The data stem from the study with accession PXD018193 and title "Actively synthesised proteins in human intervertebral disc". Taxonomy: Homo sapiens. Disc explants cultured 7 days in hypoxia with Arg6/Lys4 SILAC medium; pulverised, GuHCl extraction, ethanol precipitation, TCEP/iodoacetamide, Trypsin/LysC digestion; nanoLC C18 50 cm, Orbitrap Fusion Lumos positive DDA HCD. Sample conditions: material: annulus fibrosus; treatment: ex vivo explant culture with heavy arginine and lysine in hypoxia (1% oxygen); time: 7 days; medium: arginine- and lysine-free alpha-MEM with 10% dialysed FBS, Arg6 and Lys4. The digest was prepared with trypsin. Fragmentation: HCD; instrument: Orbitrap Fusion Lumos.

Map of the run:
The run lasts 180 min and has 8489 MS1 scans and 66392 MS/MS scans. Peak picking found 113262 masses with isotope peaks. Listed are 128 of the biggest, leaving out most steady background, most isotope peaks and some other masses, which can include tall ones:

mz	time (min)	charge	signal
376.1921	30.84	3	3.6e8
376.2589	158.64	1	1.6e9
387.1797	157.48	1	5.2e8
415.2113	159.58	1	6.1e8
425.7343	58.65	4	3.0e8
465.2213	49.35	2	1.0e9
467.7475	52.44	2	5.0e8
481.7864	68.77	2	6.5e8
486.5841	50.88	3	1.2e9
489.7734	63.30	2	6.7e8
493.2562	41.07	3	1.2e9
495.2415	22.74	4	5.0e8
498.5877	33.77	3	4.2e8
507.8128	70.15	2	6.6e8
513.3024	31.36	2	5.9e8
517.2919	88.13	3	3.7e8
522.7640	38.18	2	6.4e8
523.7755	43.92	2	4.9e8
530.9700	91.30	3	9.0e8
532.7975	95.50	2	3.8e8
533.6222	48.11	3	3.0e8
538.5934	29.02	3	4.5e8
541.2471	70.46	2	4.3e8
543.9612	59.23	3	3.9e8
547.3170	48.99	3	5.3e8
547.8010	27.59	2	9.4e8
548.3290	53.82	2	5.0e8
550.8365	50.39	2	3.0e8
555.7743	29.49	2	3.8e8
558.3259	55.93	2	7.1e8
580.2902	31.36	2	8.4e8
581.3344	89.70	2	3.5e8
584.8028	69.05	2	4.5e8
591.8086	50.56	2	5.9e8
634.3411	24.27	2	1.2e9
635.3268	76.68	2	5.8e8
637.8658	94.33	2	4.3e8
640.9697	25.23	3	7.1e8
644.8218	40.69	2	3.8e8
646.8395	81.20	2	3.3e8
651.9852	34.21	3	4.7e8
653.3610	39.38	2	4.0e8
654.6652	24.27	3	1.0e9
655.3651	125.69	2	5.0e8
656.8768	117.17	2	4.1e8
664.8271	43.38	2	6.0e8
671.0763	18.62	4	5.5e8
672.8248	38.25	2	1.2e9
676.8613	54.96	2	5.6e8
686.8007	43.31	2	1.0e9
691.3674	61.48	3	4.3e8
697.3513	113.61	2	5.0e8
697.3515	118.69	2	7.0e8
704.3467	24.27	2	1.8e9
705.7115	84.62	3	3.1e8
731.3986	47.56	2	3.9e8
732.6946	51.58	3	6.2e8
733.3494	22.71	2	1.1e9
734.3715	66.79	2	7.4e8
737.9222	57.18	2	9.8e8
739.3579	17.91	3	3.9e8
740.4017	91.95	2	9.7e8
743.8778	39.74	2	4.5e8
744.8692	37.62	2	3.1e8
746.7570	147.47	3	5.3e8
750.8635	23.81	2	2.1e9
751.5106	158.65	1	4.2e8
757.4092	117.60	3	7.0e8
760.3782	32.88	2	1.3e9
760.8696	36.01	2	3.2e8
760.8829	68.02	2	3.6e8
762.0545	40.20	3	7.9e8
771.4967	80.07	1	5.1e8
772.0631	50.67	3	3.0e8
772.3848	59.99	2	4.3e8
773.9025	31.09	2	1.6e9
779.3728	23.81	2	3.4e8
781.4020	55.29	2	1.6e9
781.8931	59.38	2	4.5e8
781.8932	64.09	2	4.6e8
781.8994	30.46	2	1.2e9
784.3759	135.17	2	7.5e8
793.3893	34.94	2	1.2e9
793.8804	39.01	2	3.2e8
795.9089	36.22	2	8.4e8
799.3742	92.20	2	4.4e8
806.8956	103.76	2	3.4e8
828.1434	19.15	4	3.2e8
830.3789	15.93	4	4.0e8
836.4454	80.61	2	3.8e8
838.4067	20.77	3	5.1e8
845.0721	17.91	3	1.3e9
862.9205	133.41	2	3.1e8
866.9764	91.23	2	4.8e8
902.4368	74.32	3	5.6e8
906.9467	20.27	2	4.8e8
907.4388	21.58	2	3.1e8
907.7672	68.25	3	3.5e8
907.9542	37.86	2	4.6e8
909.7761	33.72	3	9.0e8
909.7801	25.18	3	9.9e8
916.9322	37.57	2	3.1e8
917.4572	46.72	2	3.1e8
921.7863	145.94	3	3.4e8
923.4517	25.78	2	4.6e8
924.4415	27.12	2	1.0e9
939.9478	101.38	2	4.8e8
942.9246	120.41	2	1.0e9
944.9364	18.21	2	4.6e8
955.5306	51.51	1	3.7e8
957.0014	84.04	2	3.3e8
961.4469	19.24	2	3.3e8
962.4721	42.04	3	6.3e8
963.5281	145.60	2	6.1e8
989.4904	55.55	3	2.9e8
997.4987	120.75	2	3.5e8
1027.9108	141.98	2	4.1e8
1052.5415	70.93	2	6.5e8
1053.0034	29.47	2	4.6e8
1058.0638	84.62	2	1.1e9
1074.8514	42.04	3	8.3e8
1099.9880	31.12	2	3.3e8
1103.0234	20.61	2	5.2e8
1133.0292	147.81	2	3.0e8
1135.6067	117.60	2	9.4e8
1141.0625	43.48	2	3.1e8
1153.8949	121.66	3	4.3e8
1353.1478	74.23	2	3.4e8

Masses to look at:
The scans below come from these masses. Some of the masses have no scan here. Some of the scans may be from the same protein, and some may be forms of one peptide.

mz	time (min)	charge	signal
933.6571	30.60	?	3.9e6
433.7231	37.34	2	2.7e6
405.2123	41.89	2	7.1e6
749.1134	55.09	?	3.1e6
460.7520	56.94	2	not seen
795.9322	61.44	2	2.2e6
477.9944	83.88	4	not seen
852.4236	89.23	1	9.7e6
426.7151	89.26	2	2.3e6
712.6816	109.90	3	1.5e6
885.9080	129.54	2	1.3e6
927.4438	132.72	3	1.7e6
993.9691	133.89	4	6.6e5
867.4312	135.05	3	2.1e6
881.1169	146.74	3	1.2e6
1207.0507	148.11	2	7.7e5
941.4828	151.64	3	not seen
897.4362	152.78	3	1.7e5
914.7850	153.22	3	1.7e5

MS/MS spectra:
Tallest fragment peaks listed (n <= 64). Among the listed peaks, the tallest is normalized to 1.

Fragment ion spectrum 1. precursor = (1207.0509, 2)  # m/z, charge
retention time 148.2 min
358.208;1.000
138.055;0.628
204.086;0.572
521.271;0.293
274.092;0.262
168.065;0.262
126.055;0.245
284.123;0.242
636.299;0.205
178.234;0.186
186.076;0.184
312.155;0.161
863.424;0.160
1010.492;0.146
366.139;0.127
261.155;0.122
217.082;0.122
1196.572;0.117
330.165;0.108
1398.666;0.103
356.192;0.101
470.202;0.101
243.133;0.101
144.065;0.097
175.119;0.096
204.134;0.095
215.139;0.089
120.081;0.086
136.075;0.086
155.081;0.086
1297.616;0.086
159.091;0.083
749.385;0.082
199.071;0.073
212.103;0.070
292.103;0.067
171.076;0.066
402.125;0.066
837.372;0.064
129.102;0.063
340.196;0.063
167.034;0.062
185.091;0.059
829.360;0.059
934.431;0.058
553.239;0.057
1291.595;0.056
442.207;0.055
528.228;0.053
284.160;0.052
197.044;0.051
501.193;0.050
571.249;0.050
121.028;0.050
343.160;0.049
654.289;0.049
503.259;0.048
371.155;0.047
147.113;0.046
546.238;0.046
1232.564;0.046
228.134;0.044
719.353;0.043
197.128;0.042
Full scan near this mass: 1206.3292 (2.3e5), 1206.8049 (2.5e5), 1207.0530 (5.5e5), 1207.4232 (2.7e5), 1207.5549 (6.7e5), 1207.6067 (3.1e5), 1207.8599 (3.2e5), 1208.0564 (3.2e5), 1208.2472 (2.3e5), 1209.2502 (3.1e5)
Candidate: DTLESPGEWTTWFNIDYPGGK (99%)
Protein: Cartilage intermediate layer protein 1 (CILP, O75339)
Fragment assignments: 120.081 (F immonium) | 129.102 (y1-H2O) | 136.075 (Y immonium) | 147.113 (y1) | 155.081 (int. PG) | 159.091 (W immonium) | 185.091 (int. SP) | 197.128 (int. TL-H2O) | 199.071 (b2-H2O) | 204.134 (y2) | 212.103 (int. PGG) | 215.139 (int. TL) | 217.082 (b2) | 228.134 (int. NI) | 243.133 (int. LE) | 261.155 (y3) | 284.123 (int. PGE) | 312.155 (b3-H2O) | 330.165 (b3) | 340.196 (y4-H2O) | 343.160 (int. NID) | 358.208 (y4) | 371.155 (int. ESPG) | 470.202 (int. PGEW) | 521.271 (y5) | 528.228 (b5-H2O) | 546.238 (b5) | 571.249 (int. PGEWT) | 636.299 (y6) | 749.385 (y7) | 829.360 (b8) | 863.424 (y8) | 934.431 (y16++) | 1010.492 (y9) | 1196.572 (y10) | 1297.616 (y11) | 1398.666 (y12)

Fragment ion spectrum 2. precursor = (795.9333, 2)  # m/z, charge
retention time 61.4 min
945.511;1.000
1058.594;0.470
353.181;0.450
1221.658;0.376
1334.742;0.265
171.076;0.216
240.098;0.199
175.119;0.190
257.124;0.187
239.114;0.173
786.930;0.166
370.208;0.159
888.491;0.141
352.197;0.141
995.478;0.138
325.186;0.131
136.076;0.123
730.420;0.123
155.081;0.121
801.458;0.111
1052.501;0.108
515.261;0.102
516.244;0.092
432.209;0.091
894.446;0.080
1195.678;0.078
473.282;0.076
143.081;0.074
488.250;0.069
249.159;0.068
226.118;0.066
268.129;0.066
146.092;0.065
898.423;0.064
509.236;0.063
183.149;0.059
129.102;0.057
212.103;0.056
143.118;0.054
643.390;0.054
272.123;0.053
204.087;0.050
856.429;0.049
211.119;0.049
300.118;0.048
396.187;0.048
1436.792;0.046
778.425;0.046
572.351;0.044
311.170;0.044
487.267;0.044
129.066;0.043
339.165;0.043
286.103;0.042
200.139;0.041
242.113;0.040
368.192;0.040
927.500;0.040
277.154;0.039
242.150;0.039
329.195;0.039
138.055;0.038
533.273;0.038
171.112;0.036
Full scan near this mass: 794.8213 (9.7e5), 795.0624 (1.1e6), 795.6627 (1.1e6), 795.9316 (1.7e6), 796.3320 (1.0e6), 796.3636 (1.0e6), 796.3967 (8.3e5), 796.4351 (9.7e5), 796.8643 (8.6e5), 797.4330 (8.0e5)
Candidate: QQLYIGSASAVAQVR (99%)
Protein: Semaphorin-3E (SEMA3E, O15041)
Fragment assignments: 136.076 (Y immonium) | 143.118 (int. IG-CO) | 171.112 (int. IG) | 175.119 (y1) | 239.114 (b2-H2O) | 240.098 (b2-NH3) | 242.150 (int. QL) | 249.159 (int. LY-CO) | 257.124 (b2) | 277.154 (int. LY) | 352.197 (b3-H2O) | 353.181 (b3-NH3) | 370.208 (b3) | 473.282 (y4) | 515.261 (b4-H2O) | 516.244 (b4-NH3) | 533.273 (b4) | 572.351 (y5) | 643.390 (y6) | 730.420 (y7) | 786.930 (parent-H2O++) | 801.458 (y8) | 888.491 (y9) | 927.500 (y10-H2O) | 945.511 (y10) | 1058.594 (y11) | 1221.658 (y12) | 1334.742 (y13)

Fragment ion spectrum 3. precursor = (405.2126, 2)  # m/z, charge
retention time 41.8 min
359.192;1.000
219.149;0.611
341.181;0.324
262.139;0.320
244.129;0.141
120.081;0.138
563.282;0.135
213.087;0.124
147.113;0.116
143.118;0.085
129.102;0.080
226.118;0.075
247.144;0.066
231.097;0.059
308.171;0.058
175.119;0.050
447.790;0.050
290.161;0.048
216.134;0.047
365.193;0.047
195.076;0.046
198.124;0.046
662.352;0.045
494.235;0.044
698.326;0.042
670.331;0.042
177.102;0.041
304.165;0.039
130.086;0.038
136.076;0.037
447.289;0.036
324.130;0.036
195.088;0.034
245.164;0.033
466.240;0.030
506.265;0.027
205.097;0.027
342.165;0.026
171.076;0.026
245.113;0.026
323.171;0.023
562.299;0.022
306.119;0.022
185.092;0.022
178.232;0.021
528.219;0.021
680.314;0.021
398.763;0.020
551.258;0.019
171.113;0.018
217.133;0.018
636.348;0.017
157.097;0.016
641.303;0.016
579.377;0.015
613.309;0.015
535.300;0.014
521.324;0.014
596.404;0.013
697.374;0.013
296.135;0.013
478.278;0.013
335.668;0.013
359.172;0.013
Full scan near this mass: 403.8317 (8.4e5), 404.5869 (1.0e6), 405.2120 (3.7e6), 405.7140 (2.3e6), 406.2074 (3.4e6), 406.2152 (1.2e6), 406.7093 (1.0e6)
Candidate: FVGFPDK (99%)
Protein: Hyaluronan and proteoglycan link protein 1 (HAPLN1, P10915)
Fragment assignments: 120.081 (F immonium) | 129.102 (y1-H2O) | 130.086 (y1-NH3) | 147.113 (y1) | 157.097 (int. VG) | 177.102 (int. GF-CO) | 185.092 (int. PD-CO) | 205.097 (int. GF) | 213.087 (int. PD) | 219.149 (a2) | 244.129 (y2-H2O) | 245.113 (y2-NH3) | 247.144 (b2) | 262.139 (y2) | 304.165 (b3) | 341.181 (y3-H2O) | 342.165 (y3-NH3) | 359.192 (y3) | 506.265 (y4) | 563.282 (y5) | 662.352 (y6)

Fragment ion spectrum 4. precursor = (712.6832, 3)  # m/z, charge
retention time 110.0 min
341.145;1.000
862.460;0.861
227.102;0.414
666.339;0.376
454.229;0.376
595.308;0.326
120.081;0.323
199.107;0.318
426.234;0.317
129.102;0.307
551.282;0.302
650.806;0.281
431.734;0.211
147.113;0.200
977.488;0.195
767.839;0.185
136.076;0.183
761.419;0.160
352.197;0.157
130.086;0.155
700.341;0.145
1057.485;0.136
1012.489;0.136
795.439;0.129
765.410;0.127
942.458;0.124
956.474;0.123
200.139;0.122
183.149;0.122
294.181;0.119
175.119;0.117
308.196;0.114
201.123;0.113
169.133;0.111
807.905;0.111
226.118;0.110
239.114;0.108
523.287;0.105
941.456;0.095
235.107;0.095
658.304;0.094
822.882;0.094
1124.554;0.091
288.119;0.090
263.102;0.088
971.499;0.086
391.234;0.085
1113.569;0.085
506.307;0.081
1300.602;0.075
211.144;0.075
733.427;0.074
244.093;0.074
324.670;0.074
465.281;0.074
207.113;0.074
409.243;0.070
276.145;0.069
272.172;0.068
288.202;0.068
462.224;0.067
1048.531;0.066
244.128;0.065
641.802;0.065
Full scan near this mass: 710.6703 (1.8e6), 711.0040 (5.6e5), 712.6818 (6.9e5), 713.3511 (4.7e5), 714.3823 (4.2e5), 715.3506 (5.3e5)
Candidate: THLLTC[Carbamidomethyl]GTGAFDPVC[Carbamidomethyl]AFIR (99%)
Protein: Semaphorin-3E (SEMA3E, O15041)
Fragment assignments: 120.081 (F immonium) | 175.119 (y1) | 239.114 (b2) | 288.202 (y2) | 352.197 (b3) | 431.734 (y7++) | 462.224 (b9-H2O++) | 465.281 (b4) | 506.307 (y4) | 666.339 (y5) | 765.410 (y6) | 862.460 (y7) | 941.456 (b9) | 977.488 (y8) | 1012.489 (b10) | 1124.554 (y9)

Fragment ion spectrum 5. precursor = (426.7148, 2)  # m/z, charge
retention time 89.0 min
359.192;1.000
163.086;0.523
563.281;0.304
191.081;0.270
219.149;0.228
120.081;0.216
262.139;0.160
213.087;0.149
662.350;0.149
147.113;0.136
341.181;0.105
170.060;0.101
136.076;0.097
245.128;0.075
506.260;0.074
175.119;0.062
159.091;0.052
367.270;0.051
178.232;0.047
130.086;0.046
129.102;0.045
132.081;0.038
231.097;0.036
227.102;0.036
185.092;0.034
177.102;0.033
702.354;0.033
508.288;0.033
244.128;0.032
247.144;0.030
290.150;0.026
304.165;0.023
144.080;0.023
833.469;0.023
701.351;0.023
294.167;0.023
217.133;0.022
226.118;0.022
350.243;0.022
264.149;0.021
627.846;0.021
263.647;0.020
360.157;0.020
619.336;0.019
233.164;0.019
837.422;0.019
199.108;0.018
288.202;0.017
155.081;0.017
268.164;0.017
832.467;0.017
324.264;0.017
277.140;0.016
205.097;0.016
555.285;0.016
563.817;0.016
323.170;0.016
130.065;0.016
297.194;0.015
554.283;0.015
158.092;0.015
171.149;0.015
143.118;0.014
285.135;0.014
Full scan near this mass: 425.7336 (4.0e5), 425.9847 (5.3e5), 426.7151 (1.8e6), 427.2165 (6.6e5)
Compared with scan 3, the neutral mass is about 43.00 Da heavier. Recurring here: that scan's y1, y2, y3, y4, y5 and y6. Shifted by that mass: scan 3's b2 to 290.150.
Candidate: [Carbamyl]-FVGFPDK (90%)
Protein: Hyaluronan and proteoglycan link protein 1 (HAPLN1, P10915)
Fragment assignments: 120.081 (F immonium) | 129.102 (y1-H2O) | 130.086 (y1-NH3) | 147.113 (y1) | 163.086 (a1) | 177.102 (int. GF-CO) | 185.092 (int. PD-CO) | 191.081 (b1) | 205.097 (int. GF) | 213.087 (int. PD) | 217.133 (int. FP-CO) | 244.128 (y2-H2O) | 245.128 (int. FP) | 262.139 (y2) | 290.150 (b2) | 304.165 (int. VGF) | 341.181 (y3-H2O) | 359.192 (y3) | 360.157 (int. FPD) | 506.260 (y4) | 563.281 (y5) | 662.350 (y6)

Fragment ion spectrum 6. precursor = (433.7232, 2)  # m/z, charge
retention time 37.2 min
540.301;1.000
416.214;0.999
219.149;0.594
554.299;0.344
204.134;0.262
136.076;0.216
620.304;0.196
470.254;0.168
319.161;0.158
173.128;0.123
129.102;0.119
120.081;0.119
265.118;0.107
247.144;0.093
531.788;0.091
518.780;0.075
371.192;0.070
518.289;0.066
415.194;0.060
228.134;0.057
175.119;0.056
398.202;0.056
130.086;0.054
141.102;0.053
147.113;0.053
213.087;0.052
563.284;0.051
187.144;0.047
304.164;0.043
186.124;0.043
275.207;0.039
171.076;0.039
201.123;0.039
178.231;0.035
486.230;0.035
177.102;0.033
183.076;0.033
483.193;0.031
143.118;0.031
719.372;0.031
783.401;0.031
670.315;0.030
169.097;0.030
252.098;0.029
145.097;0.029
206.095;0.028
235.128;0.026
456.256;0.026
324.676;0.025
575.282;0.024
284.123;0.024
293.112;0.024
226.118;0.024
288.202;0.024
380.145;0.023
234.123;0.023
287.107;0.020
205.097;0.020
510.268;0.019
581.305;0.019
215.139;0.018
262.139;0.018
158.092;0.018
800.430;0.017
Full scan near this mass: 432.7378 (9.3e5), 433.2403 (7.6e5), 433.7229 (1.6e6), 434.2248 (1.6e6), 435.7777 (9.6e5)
Compared with scan 3, this peptide measures about 57.02 Da heavier. The peaks in common include that scan's b2, b3 and y1. Moved by the same mass: scan 3's y2 to 319.161, y3 to 416.214, y4 to 563.284, y5 to 620.304, y6 to 719.372.
Candidate: FVGFPD[Carbamidomethyl]K (75%); or anything else (25%)
Protein: Hyaluronan and proteoglycan link protein 1 (HAPLN1, P10915), if the peptide is right
Fragment assignments: 120.081 (F immonium) | 129.102 (y1-H2O) | 130.086 (y1-NH3) | 147.113 (y1) | 219.149 (a2) | 247.144 (b2) | 304.164 (b3) | 319.161 (y2) | 398.202 (y3-H2O) | 416.214 (y3) | 563.284 (y4) | 620.304 (y5) | 719.372 (y6)

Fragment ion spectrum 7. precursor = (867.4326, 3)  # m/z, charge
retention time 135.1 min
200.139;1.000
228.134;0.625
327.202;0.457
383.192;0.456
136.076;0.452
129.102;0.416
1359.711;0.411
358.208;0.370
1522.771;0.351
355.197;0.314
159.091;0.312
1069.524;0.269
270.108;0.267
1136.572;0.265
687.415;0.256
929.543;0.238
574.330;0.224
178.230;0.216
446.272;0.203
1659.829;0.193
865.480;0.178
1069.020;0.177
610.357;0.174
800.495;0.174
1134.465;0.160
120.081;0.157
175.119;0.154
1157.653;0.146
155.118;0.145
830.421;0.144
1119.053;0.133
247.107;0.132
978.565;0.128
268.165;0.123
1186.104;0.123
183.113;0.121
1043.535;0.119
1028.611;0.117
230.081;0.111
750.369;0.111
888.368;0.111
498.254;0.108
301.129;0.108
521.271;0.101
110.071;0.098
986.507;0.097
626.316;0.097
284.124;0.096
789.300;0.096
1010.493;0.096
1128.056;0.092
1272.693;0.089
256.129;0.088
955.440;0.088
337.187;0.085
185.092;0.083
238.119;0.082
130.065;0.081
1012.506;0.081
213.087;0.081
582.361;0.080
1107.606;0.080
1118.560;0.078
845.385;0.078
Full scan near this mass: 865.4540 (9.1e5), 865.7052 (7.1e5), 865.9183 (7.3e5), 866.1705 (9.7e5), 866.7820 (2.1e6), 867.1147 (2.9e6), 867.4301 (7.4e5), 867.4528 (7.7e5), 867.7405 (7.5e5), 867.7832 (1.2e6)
Candidate: NLVWN[Deamidated]AGALHYSDEVEIIQGLTR selected as M+1 (60%); or anything else (40%)
Protein: Collagen alpha-1(VI) chain (COL6A1, P12109), if the peptide is right
Fragment assignments: 110.071 (H immonium) | 136.076 (Y immonium) | 159.091 (W immonium) | 175.119 (y1) | 200.139 (a2) | 228.134 (b2) | 301.129 (int. HY) | 327.202 (b3) | 446.272 (y4) | 574.330 (y5) | 687.415 (y6) | 800.495 (y7) | 830.421 (y14++) | 929.543 (y8) | 986.507 (y18++) | 1028.611 (y9) | 1069.020 (b19-NH3++) | 1069.524 (b19-NH3++ 13C) | 1128.056 (y20-H2O++) | 1157.653 (y10) | 1359.711 (y12) | 1522.771 (y13) | 1659.829 (y14)

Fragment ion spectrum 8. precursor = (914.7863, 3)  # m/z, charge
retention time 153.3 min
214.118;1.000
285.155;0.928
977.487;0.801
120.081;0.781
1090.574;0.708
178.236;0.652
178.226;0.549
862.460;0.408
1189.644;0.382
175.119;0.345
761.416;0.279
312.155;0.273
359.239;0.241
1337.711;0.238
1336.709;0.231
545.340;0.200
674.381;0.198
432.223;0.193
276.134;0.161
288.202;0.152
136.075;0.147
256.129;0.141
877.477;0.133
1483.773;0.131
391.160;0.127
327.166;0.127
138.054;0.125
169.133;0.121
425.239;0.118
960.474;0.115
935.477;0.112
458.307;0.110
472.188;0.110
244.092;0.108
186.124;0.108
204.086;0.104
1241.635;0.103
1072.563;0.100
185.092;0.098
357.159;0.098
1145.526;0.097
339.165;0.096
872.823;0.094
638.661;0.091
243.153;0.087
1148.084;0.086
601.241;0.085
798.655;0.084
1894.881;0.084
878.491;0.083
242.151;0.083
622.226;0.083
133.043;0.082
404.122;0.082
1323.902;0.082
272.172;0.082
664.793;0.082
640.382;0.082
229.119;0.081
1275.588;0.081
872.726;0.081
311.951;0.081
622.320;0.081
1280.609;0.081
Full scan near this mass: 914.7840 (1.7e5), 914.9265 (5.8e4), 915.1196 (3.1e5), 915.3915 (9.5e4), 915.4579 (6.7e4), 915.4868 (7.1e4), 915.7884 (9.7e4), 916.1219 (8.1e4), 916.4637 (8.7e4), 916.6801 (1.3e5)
Candidate: [Carbamyl]-AVAFQDC[Carbamidomethyl]PVDLFFVLDTSESVALR (90%)
Protein: Collagen alpha-1(VI) chain (COL6A1, P12109)
Fragment assignments: 120.081 (F immonium) | 133.043 (C(cam) immonium) | 175.119 (y1) | 186.124 (a2) | 214.118 (b2) | 229.119 (int. DL) | 244.092 (int. QD) | 276.134 (int. FQ) | 285.155 (b3) | 288.202 (y2) | 312.155 (int. PVD) | 357.159 (int. C[Carbamidomethyl]PV) | 359.239 (y3) | 391.160 (int. FQD) | 404.122 (int. QDC[Carbamidomethyl]) | 425.239 (int. PVDL) | 432.223 (b4) | 458.307 (y4) | 472.188 (int. DC[Carbamidomethyl]PV) | 545.340 (y5) | 674.381 (y6) | 761.416 (y7) | 862.460 (y8) | 977.487 (y9) | 1072.563 (y10-H2O) | 1090.574 (y10) | 1189.644 (y11) | 1336.709 (y12) | 1337.711 (y12 13C) | 1483.773 (y13)

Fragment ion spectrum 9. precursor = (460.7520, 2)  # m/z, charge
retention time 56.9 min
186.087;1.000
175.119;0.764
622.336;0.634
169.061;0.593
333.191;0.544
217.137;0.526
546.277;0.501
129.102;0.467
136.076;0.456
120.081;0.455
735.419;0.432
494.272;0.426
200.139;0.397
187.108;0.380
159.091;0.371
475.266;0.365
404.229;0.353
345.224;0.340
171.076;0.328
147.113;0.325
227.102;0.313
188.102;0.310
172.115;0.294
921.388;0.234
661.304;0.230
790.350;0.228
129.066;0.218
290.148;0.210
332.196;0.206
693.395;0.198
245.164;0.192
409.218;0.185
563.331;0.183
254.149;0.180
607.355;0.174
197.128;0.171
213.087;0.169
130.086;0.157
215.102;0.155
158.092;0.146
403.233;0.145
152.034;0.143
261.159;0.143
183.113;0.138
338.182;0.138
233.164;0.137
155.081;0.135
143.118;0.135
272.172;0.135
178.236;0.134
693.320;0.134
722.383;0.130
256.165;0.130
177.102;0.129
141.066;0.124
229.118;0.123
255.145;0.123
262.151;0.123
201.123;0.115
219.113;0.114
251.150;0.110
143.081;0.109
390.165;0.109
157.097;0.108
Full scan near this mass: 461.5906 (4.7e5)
Candidate: GQIFAAWK (98%)
Protein: Hyaluronan and proteoglycan link protein 1 (HAPLN1, P10915) (or a close relative)
Fragment assignments: 120.081 (F immonium) | 129.102 (y1-H2O) | 130.086 (y1-NH3) | 147.113 (y1) | 158.092 (a2) | 159.091 (W immonium) | 169.061 (b2-NH3) | 186.087 (b2) | 290.148 (int. FAA) | 332.196 (int. IFA) | 333.191 (y2) | 403.233 (int. IFAA) | 404.229 (y3) | 475.266 (y4) | 622.336 (y5) | 735.419 (y6)

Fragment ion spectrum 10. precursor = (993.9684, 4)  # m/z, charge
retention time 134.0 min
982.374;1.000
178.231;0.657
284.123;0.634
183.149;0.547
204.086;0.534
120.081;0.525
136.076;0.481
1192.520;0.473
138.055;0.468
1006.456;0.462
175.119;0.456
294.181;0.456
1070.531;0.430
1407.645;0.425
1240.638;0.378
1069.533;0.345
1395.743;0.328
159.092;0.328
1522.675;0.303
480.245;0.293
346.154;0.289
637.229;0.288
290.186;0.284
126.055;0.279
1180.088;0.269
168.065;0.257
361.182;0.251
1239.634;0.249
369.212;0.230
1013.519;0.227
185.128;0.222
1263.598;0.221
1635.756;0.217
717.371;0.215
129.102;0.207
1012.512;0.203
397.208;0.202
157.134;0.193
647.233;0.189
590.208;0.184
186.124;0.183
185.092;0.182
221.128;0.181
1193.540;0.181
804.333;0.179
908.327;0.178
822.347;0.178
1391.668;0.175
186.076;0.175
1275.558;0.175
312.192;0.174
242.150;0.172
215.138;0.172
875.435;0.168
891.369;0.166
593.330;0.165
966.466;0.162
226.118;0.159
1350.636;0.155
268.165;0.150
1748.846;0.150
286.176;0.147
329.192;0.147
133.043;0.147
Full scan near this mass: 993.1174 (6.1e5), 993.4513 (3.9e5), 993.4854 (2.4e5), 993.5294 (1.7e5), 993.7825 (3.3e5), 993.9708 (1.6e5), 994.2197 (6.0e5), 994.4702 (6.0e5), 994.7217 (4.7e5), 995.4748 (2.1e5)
Candidate: [Carbamidomethyl]-KC[Carbamidomethyl]PDYTC[Carbamidomethyl]PITFSSPADITILLDGSASVGSHNFDTTK (35%); or K[Carbamidomethyl]C[Carbamidomethyl]PDYTC[Carbamidomethyl]PITFSSPADITILLDGSASVGSHNFDTTK (5%); or anything else (60%)
Protein: Collagen alpha-1(VI) chain (COL6A1, P12109), if the peptide is right
Fragment assignments for the first candidate: 120.081 (F immonium) | 129.102 (y1-H2O) | 133.043 (C(cam) immonium) | 136.076 (Y immonium) | 186.124 (b1) | 284.123 (int. PAD) | 294.181 (int. PIT-H2O) | 312.192 (int. PIT) | 346.154 (b2) | 397.208 (int. PADI) | 637.229 (int. PDYTC[Carbamidomethyl]) | 804.333 (b6-H2O) | 822.347 (b6) | 982.374 (b7) | 1006.456 (y9) | 1180.088 (y23++) | 1192.520 (b9) | 1263.598 (y12) | 1275.558 (b10-H2O) | 1350.636 (y13) | 1407.645 (y14) | 1522.675 (y15) | 1635.756 (y16) | 1748.846 (y17)

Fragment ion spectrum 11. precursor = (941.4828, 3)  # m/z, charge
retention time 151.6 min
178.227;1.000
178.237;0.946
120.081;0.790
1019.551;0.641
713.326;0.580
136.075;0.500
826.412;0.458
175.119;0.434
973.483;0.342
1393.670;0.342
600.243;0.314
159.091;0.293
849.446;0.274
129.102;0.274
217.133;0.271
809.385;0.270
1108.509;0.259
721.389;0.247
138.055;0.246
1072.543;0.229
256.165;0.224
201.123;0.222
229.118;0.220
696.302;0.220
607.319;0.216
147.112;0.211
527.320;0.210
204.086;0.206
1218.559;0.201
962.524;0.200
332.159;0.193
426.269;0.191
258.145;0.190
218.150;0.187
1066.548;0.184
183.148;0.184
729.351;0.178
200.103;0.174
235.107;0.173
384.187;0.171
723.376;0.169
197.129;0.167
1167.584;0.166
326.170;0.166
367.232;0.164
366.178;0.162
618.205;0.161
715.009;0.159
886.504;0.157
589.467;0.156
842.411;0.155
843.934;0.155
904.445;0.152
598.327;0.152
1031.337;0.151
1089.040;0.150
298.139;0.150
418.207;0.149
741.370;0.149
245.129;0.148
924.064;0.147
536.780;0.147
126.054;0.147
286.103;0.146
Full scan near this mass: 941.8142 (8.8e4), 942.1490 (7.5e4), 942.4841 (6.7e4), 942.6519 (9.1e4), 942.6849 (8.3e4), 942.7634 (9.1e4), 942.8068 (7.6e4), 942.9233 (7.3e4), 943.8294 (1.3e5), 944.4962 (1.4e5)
Candidate: unknown

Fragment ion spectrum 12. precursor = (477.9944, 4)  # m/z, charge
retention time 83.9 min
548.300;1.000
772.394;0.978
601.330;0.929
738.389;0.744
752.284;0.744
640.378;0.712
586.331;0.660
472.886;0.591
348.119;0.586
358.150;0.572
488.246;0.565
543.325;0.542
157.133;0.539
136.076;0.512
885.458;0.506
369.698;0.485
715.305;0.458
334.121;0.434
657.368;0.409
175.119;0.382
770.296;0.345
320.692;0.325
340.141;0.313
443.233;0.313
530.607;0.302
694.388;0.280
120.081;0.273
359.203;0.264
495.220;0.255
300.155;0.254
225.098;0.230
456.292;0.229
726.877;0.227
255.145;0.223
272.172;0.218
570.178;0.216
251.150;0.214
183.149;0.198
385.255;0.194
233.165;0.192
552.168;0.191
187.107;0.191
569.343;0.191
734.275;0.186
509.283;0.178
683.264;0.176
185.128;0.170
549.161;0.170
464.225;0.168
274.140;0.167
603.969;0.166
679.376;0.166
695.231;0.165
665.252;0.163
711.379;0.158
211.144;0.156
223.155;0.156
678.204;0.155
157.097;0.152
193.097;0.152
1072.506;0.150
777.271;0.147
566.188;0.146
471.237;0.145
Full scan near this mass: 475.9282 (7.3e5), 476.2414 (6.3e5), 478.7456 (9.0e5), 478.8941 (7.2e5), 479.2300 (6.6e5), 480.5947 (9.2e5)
Candidate: VGYHLEDPLFHLESPR (99%)
Protein: Semaphorin-3E (SEMA3E, O15041)
Fragment assignments: 120.081 (F immonium) | 136.076 (Y immonium) | 157.097 (b2) | 175.119 (y1) | 255.145 (y2-NH3) | 272.172 (y2) | 358.150 (int. GYH) | 359.203 (y3) | 369.698 (y6++) | 443.233 (y7++) | 471.237 (int. GYHL) | 488.246 (y4) | 495.220 (int. HLED) | 530.607 (y13+++) | 548.300 (y9++) | 601.330 (y5) | 603.969 (y15+++) | 726.877 (y12++) | 738.389 (y6) | 885.458 (y7)

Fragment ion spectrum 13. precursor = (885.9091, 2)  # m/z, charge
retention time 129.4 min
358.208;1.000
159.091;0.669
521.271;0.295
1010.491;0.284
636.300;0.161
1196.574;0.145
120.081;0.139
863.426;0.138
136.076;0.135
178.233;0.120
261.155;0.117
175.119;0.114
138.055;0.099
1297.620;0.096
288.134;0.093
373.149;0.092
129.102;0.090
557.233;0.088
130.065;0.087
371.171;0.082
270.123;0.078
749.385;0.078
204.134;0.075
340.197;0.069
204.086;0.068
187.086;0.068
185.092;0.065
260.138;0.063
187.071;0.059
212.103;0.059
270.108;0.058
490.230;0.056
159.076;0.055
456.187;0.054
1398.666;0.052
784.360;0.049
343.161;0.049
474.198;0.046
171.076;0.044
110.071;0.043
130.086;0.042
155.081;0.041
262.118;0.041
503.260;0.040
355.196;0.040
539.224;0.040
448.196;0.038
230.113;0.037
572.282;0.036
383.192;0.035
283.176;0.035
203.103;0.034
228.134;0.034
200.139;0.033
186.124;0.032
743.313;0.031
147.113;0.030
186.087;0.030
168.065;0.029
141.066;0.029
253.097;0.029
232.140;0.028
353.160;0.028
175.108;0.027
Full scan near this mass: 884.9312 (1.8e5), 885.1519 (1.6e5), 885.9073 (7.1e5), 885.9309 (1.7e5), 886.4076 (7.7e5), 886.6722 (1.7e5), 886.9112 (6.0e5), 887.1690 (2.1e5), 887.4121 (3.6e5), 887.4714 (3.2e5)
Relative to scan 1, this peptide measures about 642.28 Da lighter. The peaks in common include scan 1's y5, y6, y7, y8, y9, y10, y11 and y12. Moved by the same mass: that scan's b8 to 187.071 (b2 here).
Candidate: GEWTTWFNIDYPGGK (99%)
Protein: Cartilage intermediate layer protein 1 (CILP, O75339)
Fragment assignments: 120.081 (F immonium) | 129.102 (y1-H2O) | 130.086 (y1-NH3) | 136.076 (Y immonium) | 147.113 (y1) | 155.081 (int. PG) | 159.076 (a2) | 159.091 (W immonium) | 175.108 (int. TT-CO) | 185.092 (int. TT-H2O) | 186.124 (y2-H2O) | 187.071 (b2) | 200.139 (int. NI-CO) | 203.103 (int. TT) | 204.134 (y2) | 212.103 (int. PGG) | 228.134 (int. NI) | 260.138 (int. WT-CO) | 261.155 (y3) | 262.118 (int. FN) | 270.123 (int. WT-H2O) | 288.134 (int. WT) | 340.197 (y4-H2O) | 343.161 (int. NID) | 358.208 (y4) | 373.149 (b3) | 448.196 (int. WFN) | 456.187 (b4-H2O) | 474.198 (b4) | 490.230 (int. FNID) | 521.271 (y5) | 557.233 (b5-H2O) | 636.300 (y6) | 743.313 (b6-H2O) | 749.385 (y7) | 784.360 (y13-NH3++) | 863.426 (y8) | 1010.491 (y9) | 1196.574 (y10) | 1297.620 (y11) | 1398.666 (y12)

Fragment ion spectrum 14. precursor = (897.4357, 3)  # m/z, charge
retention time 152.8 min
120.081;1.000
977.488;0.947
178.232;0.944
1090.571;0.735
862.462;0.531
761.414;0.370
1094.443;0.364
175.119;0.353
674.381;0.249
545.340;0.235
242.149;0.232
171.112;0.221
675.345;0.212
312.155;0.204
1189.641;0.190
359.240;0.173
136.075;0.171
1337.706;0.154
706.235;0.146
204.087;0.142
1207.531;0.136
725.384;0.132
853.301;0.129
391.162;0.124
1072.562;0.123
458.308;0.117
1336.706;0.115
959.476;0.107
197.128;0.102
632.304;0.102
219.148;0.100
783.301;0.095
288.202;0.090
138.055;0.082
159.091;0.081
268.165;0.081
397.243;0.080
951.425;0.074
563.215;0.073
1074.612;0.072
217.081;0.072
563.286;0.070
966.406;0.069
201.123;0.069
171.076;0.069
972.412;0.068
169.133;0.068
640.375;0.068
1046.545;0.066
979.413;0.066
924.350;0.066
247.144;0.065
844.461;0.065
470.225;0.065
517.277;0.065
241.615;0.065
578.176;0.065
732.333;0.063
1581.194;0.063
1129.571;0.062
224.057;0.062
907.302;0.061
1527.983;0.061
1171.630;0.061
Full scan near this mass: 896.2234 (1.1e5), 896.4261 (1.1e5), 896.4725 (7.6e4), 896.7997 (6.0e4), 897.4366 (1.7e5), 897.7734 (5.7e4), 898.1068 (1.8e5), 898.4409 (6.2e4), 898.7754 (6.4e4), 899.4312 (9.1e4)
Compared with scan 8, the neutral mass is about 52.05 Da lighter. The peaks in common include scan 8's y5, y6, y7, y8, y9, y10, y11 and y12.
Candidate: AVAFQDC[Trioxidation]PVDLFFVLDTSESVALR (90%)
Protein: Collagen alpha-1(VI) chain (COL6A1, P12109)
Fragment assignments: 120.081 (F immonium) | 169.133 (int. PV-CO) | 171.112 (b2) | 175.119 (y1) | 197.128 (int. PV) | 217.081 (int. DT) | 219.148 (int. FV-CO) | 242.149 (b3) | 247.144 (int. FV) | 288.202 (y2) | 312.155 (int. PVD) | 359.240 (y3) | 391.162 (int. FQD) | 458.308 (y4) | 517.277 (b5) | 545.340 (y5) | 632.304 (b6) | 674.381 (y6) | 761.414 (y7) | 783.301 (b7) | 862.462 (y8) | 951.425 (a9) | 959.476 (y9-H2O) | 977.488 (y9) | 979.413 (b9) | 1072.562 (y10-H2O) | 1090.571 (y10) | 1094.443 (b10) | 1171.630 (y11-H2O) | 1189.641 (y11) | 1207.531 (b11) | 1336.706 (y12) | 1337.706 (y12 13C)

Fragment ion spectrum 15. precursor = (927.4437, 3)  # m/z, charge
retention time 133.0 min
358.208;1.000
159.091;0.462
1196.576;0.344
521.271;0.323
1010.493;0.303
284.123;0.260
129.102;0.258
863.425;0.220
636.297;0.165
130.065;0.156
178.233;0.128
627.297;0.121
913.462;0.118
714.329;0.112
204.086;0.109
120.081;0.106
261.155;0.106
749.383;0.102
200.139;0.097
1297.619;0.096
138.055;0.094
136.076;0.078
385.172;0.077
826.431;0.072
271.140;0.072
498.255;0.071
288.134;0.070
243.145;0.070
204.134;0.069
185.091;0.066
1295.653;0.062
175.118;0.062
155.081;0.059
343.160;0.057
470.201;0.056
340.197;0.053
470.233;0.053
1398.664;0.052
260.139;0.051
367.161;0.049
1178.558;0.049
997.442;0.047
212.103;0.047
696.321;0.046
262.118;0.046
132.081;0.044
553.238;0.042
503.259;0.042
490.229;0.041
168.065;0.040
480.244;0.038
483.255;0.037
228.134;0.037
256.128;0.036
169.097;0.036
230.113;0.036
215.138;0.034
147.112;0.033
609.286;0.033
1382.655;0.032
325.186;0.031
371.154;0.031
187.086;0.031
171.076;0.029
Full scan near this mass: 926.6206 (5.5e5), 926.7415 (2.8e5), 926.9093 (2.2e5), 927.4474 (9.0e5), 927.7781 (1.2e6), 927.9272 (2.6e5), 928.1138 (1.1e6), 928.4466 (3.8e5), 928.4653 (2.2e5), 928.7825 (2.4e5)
Against scan 1, the neutral mass is about 367.22 Da heavier. Shared peaks include that scan's y4, y5, y6, y7, y8, y9, y11 and y12. Shifted by that mass: scan 1's b5 to 913.462 (b9 here), b8 to 1196.576 (b12 here).
Candidate: AKPADTLESPGEWTTWFNIDYPGGK (99%)
Protein: Cartilage intermediate layer protein 1 (CILP, O75339)
Fragment assignments: 120.081 (F immonium) | 129.102 (y1-H2O) | 136.076 (Y immonium) | 147.112 (y1) | 155.081 (int. PG) | 159.091 (W immonium) | 169.097 (int. PA) | 185.091 (int. SP) | 200.139 (b2) | 204.134 (y2) | 212.103 (int. PGG) | 215.138 (int. TL) | 228.134 (int. NI) | 243.145 (y3-H2O) | 260.139 (int. WT-CO) | 261.155 (y3) | 262.118 (int. FN) | 284.123 (int. PAD) | 288.134 (int. WT) | 340.197 (y4-H2O) | 343.160 (int. NID) | 358.208 (y4) | 371.154 (int. ESPG) | 385.172 (int. PADT) | 470.201 (int. PGEW) | 483.255 (b5) | 490.229 (int. FNID) | 498.255 (int. PADTL) | 521.271 (y5) | 627.297 (int. PADTLE) | 636.297 (y6) | 749.383 (y7) | 826.431 (b8) | 863.425 (y8) | 913.462 (b9) | 1010.493 (y9) | 1178.558 (b12-H2O) | 1196.576 (b12) | 1297.619 (y11) | 1382.655 (b13) | 1398.664 (y12)

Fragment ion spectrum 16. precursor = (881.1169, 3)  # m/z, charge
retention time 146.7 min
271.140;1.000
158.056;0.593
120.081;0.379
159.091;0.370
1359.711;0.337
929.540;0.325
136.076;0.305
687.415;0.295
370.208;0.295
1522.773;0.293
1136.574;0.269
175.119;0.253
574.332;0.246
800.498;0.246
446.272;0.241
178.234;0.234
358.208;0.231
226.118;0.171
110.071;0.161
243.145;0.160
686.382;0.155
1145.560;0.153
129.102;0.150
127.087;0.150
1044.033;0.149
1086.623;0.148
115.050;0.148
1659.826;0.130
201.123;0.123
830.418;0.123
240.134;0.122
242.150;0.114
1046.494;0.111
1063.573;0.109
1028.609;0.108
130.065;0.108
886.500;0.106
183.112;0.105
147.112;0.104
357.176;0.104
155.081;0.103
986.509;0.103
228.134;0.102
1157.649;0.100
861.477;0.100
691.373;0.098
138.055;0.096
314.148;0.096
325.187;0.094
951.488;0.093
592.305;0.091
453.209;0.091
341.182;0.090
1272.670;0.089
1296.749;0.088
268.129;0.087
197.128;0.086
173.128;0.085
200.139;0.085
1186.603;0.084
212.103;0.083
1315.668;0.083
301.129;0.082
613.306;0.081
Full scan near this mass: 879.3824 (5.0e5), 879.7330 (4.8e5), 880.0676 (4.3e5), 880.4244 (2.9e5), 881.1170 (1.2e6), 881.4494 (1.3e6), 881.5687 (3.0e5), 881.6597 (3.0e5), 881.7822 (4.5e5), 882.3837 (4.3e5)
Candidate: [Carbamyl]-NLVWNAGALHYSDEVEIIQGLTR (90%)
Protein: Collagen alpha-1(VI) chain (COL6A1, P12109)
Fragment assignments: 110.071 (H immonium) | 136.076 (Y immonium) | 158.056 (b1) | 159.091 (W immonium) | 175.119 (y1) | 242.150 (int. IQ) | 243.145 (a2) | 271.140 (b2) | 301.129 (int. WN) | 314.148 (int. NAGA) | 370.208 (b3) | 446.272 (y4) | 574.332 (y5) | 687.415 (y6) | 800.498 (y7) | 830.418 (y14++) | 929.540 (y8) | 986.509 (y18++) | 1028.609 (y9) | 1136.574 (y20++) | 1157.649 (y10) | 1272.670 (y11) | 1359.711 (y12) | 1522.773 (y13) | 1659.826 (y14)

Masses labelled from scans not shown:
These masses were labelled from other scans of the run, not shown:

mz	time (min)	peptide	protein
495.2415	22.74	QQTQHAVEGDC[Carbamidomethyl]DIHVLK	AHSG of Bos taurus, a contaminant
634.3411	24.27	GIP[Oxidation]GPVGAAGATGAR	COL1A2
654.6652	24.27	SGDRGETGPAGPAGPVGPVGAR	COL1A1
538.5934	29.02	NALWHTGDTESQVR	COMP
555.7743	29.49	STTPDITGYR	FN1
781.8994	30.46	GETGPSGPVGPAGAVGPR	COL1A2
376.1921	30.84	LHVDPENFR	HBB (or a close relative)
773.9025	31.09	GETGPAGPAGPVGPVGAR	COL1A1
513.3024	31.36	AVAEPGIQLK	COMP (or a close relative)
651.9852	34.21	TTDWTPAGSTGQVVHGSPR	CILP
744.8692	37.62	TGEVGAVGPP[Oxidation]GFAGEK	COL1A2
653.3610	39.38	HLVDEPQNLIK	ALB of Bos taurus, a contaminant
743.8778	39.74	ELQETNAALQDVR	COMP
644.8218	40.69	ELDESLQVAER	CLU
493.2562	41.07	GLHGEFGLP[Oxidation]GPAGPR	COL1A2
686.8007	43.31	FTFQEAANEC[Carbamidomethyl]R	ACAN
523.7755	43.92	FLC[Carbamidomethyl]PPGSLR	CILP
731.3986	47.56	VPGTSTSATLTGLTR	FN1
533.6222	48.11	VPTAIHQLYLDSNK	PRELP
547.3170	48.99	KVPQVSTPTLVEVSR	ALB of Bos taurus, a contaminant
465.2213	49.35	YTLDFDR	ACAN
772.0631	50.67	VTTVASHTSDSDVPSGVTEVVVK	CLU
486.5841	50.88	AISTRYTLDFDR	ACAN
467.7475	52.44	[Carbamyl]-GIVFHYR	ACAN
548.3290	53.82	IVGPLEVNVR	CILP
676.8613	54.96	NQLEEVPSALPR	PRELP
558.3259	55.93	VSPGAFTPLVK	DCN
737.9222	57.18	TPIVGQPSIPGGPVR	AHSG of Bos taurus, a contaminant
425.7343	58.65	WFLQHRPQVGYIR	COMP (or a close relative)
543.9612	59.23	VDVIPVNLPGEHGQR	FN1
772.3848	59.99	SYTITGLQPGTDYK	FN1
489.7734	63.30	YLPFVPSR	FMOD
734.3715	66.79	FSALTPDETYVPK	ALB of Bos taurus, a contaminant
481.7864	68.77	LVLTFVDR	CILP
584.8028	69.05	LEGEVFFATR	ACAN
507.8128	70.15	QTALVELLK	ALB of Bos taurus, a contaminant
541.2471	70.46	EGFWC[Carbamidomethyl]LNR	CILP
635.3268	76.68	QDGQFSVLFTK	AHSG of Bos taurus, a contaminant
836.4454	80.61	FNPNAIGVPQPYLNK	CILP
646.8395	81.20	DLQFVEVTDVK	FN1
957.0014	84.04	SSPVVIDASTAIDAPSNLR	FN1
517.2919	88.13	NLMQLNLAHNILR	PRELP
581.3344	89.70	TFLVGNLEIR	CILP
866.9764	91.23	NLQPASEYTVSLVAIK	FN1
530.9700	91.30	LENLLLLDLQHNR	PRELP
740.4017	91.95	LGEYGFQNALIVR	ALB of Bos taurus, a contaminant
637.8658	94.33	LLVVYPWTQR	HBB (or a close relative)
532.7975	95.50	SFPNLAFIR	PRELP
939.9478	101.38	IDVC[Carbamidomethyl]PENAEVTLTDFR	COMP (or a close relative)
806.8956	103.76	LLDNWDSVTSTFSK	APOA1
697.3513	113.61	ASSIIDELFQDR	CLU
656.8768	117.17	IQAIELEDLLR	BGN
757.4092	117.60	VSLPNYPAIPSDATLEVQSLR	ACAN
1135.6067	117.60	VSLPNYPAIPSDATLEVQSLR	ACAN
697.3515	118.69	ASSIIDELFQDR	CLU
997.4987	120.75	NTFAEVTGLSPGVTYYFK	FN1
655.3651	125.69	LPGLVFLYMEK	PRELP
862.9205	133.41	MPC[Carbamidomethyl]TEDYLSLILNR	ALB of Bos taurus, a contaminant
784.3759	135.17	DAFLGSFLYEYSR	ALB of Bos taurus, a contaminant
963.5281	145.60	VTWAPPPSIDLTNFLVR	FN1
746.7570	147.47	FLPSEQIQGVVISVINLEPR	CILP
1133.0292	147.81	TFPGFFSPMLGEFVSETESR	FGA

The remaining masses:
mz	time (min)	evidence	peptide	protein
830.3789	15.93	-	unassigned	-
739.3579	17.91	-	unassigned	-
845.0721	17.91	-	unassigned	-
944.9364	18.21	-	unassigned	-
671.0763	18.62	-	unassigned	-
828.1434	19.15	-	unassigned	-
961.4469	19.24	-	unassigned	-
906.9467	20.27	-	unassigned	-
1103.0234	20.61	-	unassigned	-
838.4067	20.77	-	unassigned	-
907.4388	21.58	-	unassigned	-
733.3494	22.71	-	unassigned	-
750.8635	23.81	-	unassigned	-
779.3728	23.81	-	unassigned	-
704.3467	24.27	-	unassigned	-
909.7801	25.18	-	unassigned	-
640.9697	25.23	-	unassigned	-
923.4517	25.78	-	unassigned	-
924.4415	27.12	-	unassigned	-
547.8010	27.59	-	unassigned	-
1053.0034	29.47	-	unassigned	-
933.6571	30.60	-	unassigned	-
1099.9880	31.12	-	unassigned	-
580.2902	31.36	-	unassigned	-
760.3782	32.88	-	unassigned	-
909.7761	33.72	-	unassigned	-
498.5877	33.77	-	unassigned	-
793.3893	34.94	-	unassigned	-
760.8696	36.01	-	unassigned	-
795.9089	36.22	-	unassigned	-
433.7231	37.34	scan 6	FVGFPD[Carbamidomethyl]K (uncertain)	HAPLN1, if the peptide is right
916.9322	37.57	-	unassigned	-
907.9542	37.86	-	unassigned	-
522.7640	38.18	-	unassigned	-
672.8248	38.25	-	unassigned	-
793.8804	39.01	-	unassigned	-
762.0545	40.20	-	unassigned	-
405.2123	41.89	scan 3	FVGFPDK	HAPLN1
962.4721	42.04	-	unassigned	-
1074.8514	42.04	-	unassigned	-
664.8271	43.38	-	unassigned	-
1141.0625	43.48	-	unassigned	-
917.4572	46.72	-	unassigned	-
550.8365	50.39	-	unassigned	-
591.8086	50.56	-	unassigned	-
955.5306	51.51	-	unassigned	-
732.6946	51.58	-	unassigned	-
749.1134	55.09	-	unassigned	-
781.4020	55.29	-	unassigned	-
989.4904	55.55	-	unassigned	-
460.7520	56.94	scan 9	GQIFAAWK	HAPLN1 (or a close relative)
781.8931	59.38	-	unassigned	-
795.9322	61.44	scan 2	QQLYIGSASAVAQVR	SEMA3E
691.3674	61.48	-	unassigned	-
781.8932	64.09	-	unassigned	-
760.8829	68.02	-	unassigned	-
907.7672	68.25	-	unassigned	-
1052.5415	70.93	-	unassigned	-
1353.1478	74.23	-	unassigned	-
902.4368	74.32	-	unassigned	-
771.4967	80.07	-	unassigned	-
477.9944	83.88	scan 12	VGYHLEDPLFHLESPR	SEMA3E
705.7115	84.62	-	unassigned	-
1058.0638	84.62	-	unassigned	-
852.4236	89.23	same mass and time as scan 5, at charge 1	[Carbamyl]-FVGFPDK	HAPLN1
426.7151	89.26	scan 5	[Carbamyl]-FVGFPDK	HAPLN1
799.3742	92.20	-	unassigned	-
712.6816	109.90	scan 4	THLLTC[Carbamidomethyl]GTGAFDPVC[Carbamidomethyl]AFIR	SEMA3E
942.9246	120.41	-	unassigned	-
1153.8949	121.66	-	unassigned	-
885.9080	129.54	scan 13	GEWTTWFNIDYPGGK	CILP
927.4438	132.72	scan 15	AKPADTLESPGEWTTWFNIDYPGGK	CILP
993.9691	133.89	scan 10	[Carbamidomethyl]-KC[Carbamidomethyl]PDYTC[Carbamidomethyl]PITFSSPADITILLDGSASVGSHNFDTTK (only a guess)	COL6A1, if the peptide is right
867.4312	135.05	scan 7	NLVWN[Deamidated]AGALHYSDEVEIIQGLTR selected as M+1 (uncertain)	COL6A1, if the peptide is right
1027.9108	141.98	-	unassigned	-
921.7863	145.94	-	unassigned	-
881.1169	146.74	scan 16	[Carbamyl]-NLVWNAGALHYSDEVEIIQGLTR	COL6A1
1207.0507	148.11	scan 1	DTLESPGEWTTWFNIDYPGGK	CILP
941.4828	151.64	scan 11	unassigned	-
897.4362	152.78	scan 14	AVAFQDC[Trioxidation]PVDLFFVLDTSESVALR	COL6A1
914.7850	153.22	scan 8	[Carbamyl]-AVAFQDC[Carbamidomethyl]PVDLFFVLDTSESVALR	COL6A1
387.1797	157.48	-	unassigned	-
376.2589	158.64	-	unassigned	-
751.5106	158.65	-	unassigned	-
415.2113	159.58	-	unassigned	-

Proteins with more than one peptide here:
- Scans 1, 13 and 15: 3 peptides of Cartilage intermediate layer protein 1 (CILP, O75339). These scans cover residues 44-68 of its 1184 residues.
- Scans 2, 4 and 12: 3 peptides of Semaphorin-3E (SEMA3E, O15041). These scans cover residues 128-162 and 501-515 of its 775 residues.
- Scans 3, 5 and 9: 2 peptides of Hyaluronan and proteoglycan link protein 1 (HAPLN1, P10915). These scans cover residues 290-297 and 334-340 of its 354 residues. 1 of the peptides could also come from a close relative. Scan 6 may belong here too.
- Scans 8, 14 and 16: 2 peptides of Collagen alpha-1(VI) chain (COL6A1, P12109). These scans cover residues 28-51 and 83-105 of its 1028 residues. Scans 7 and 10 may belong here too.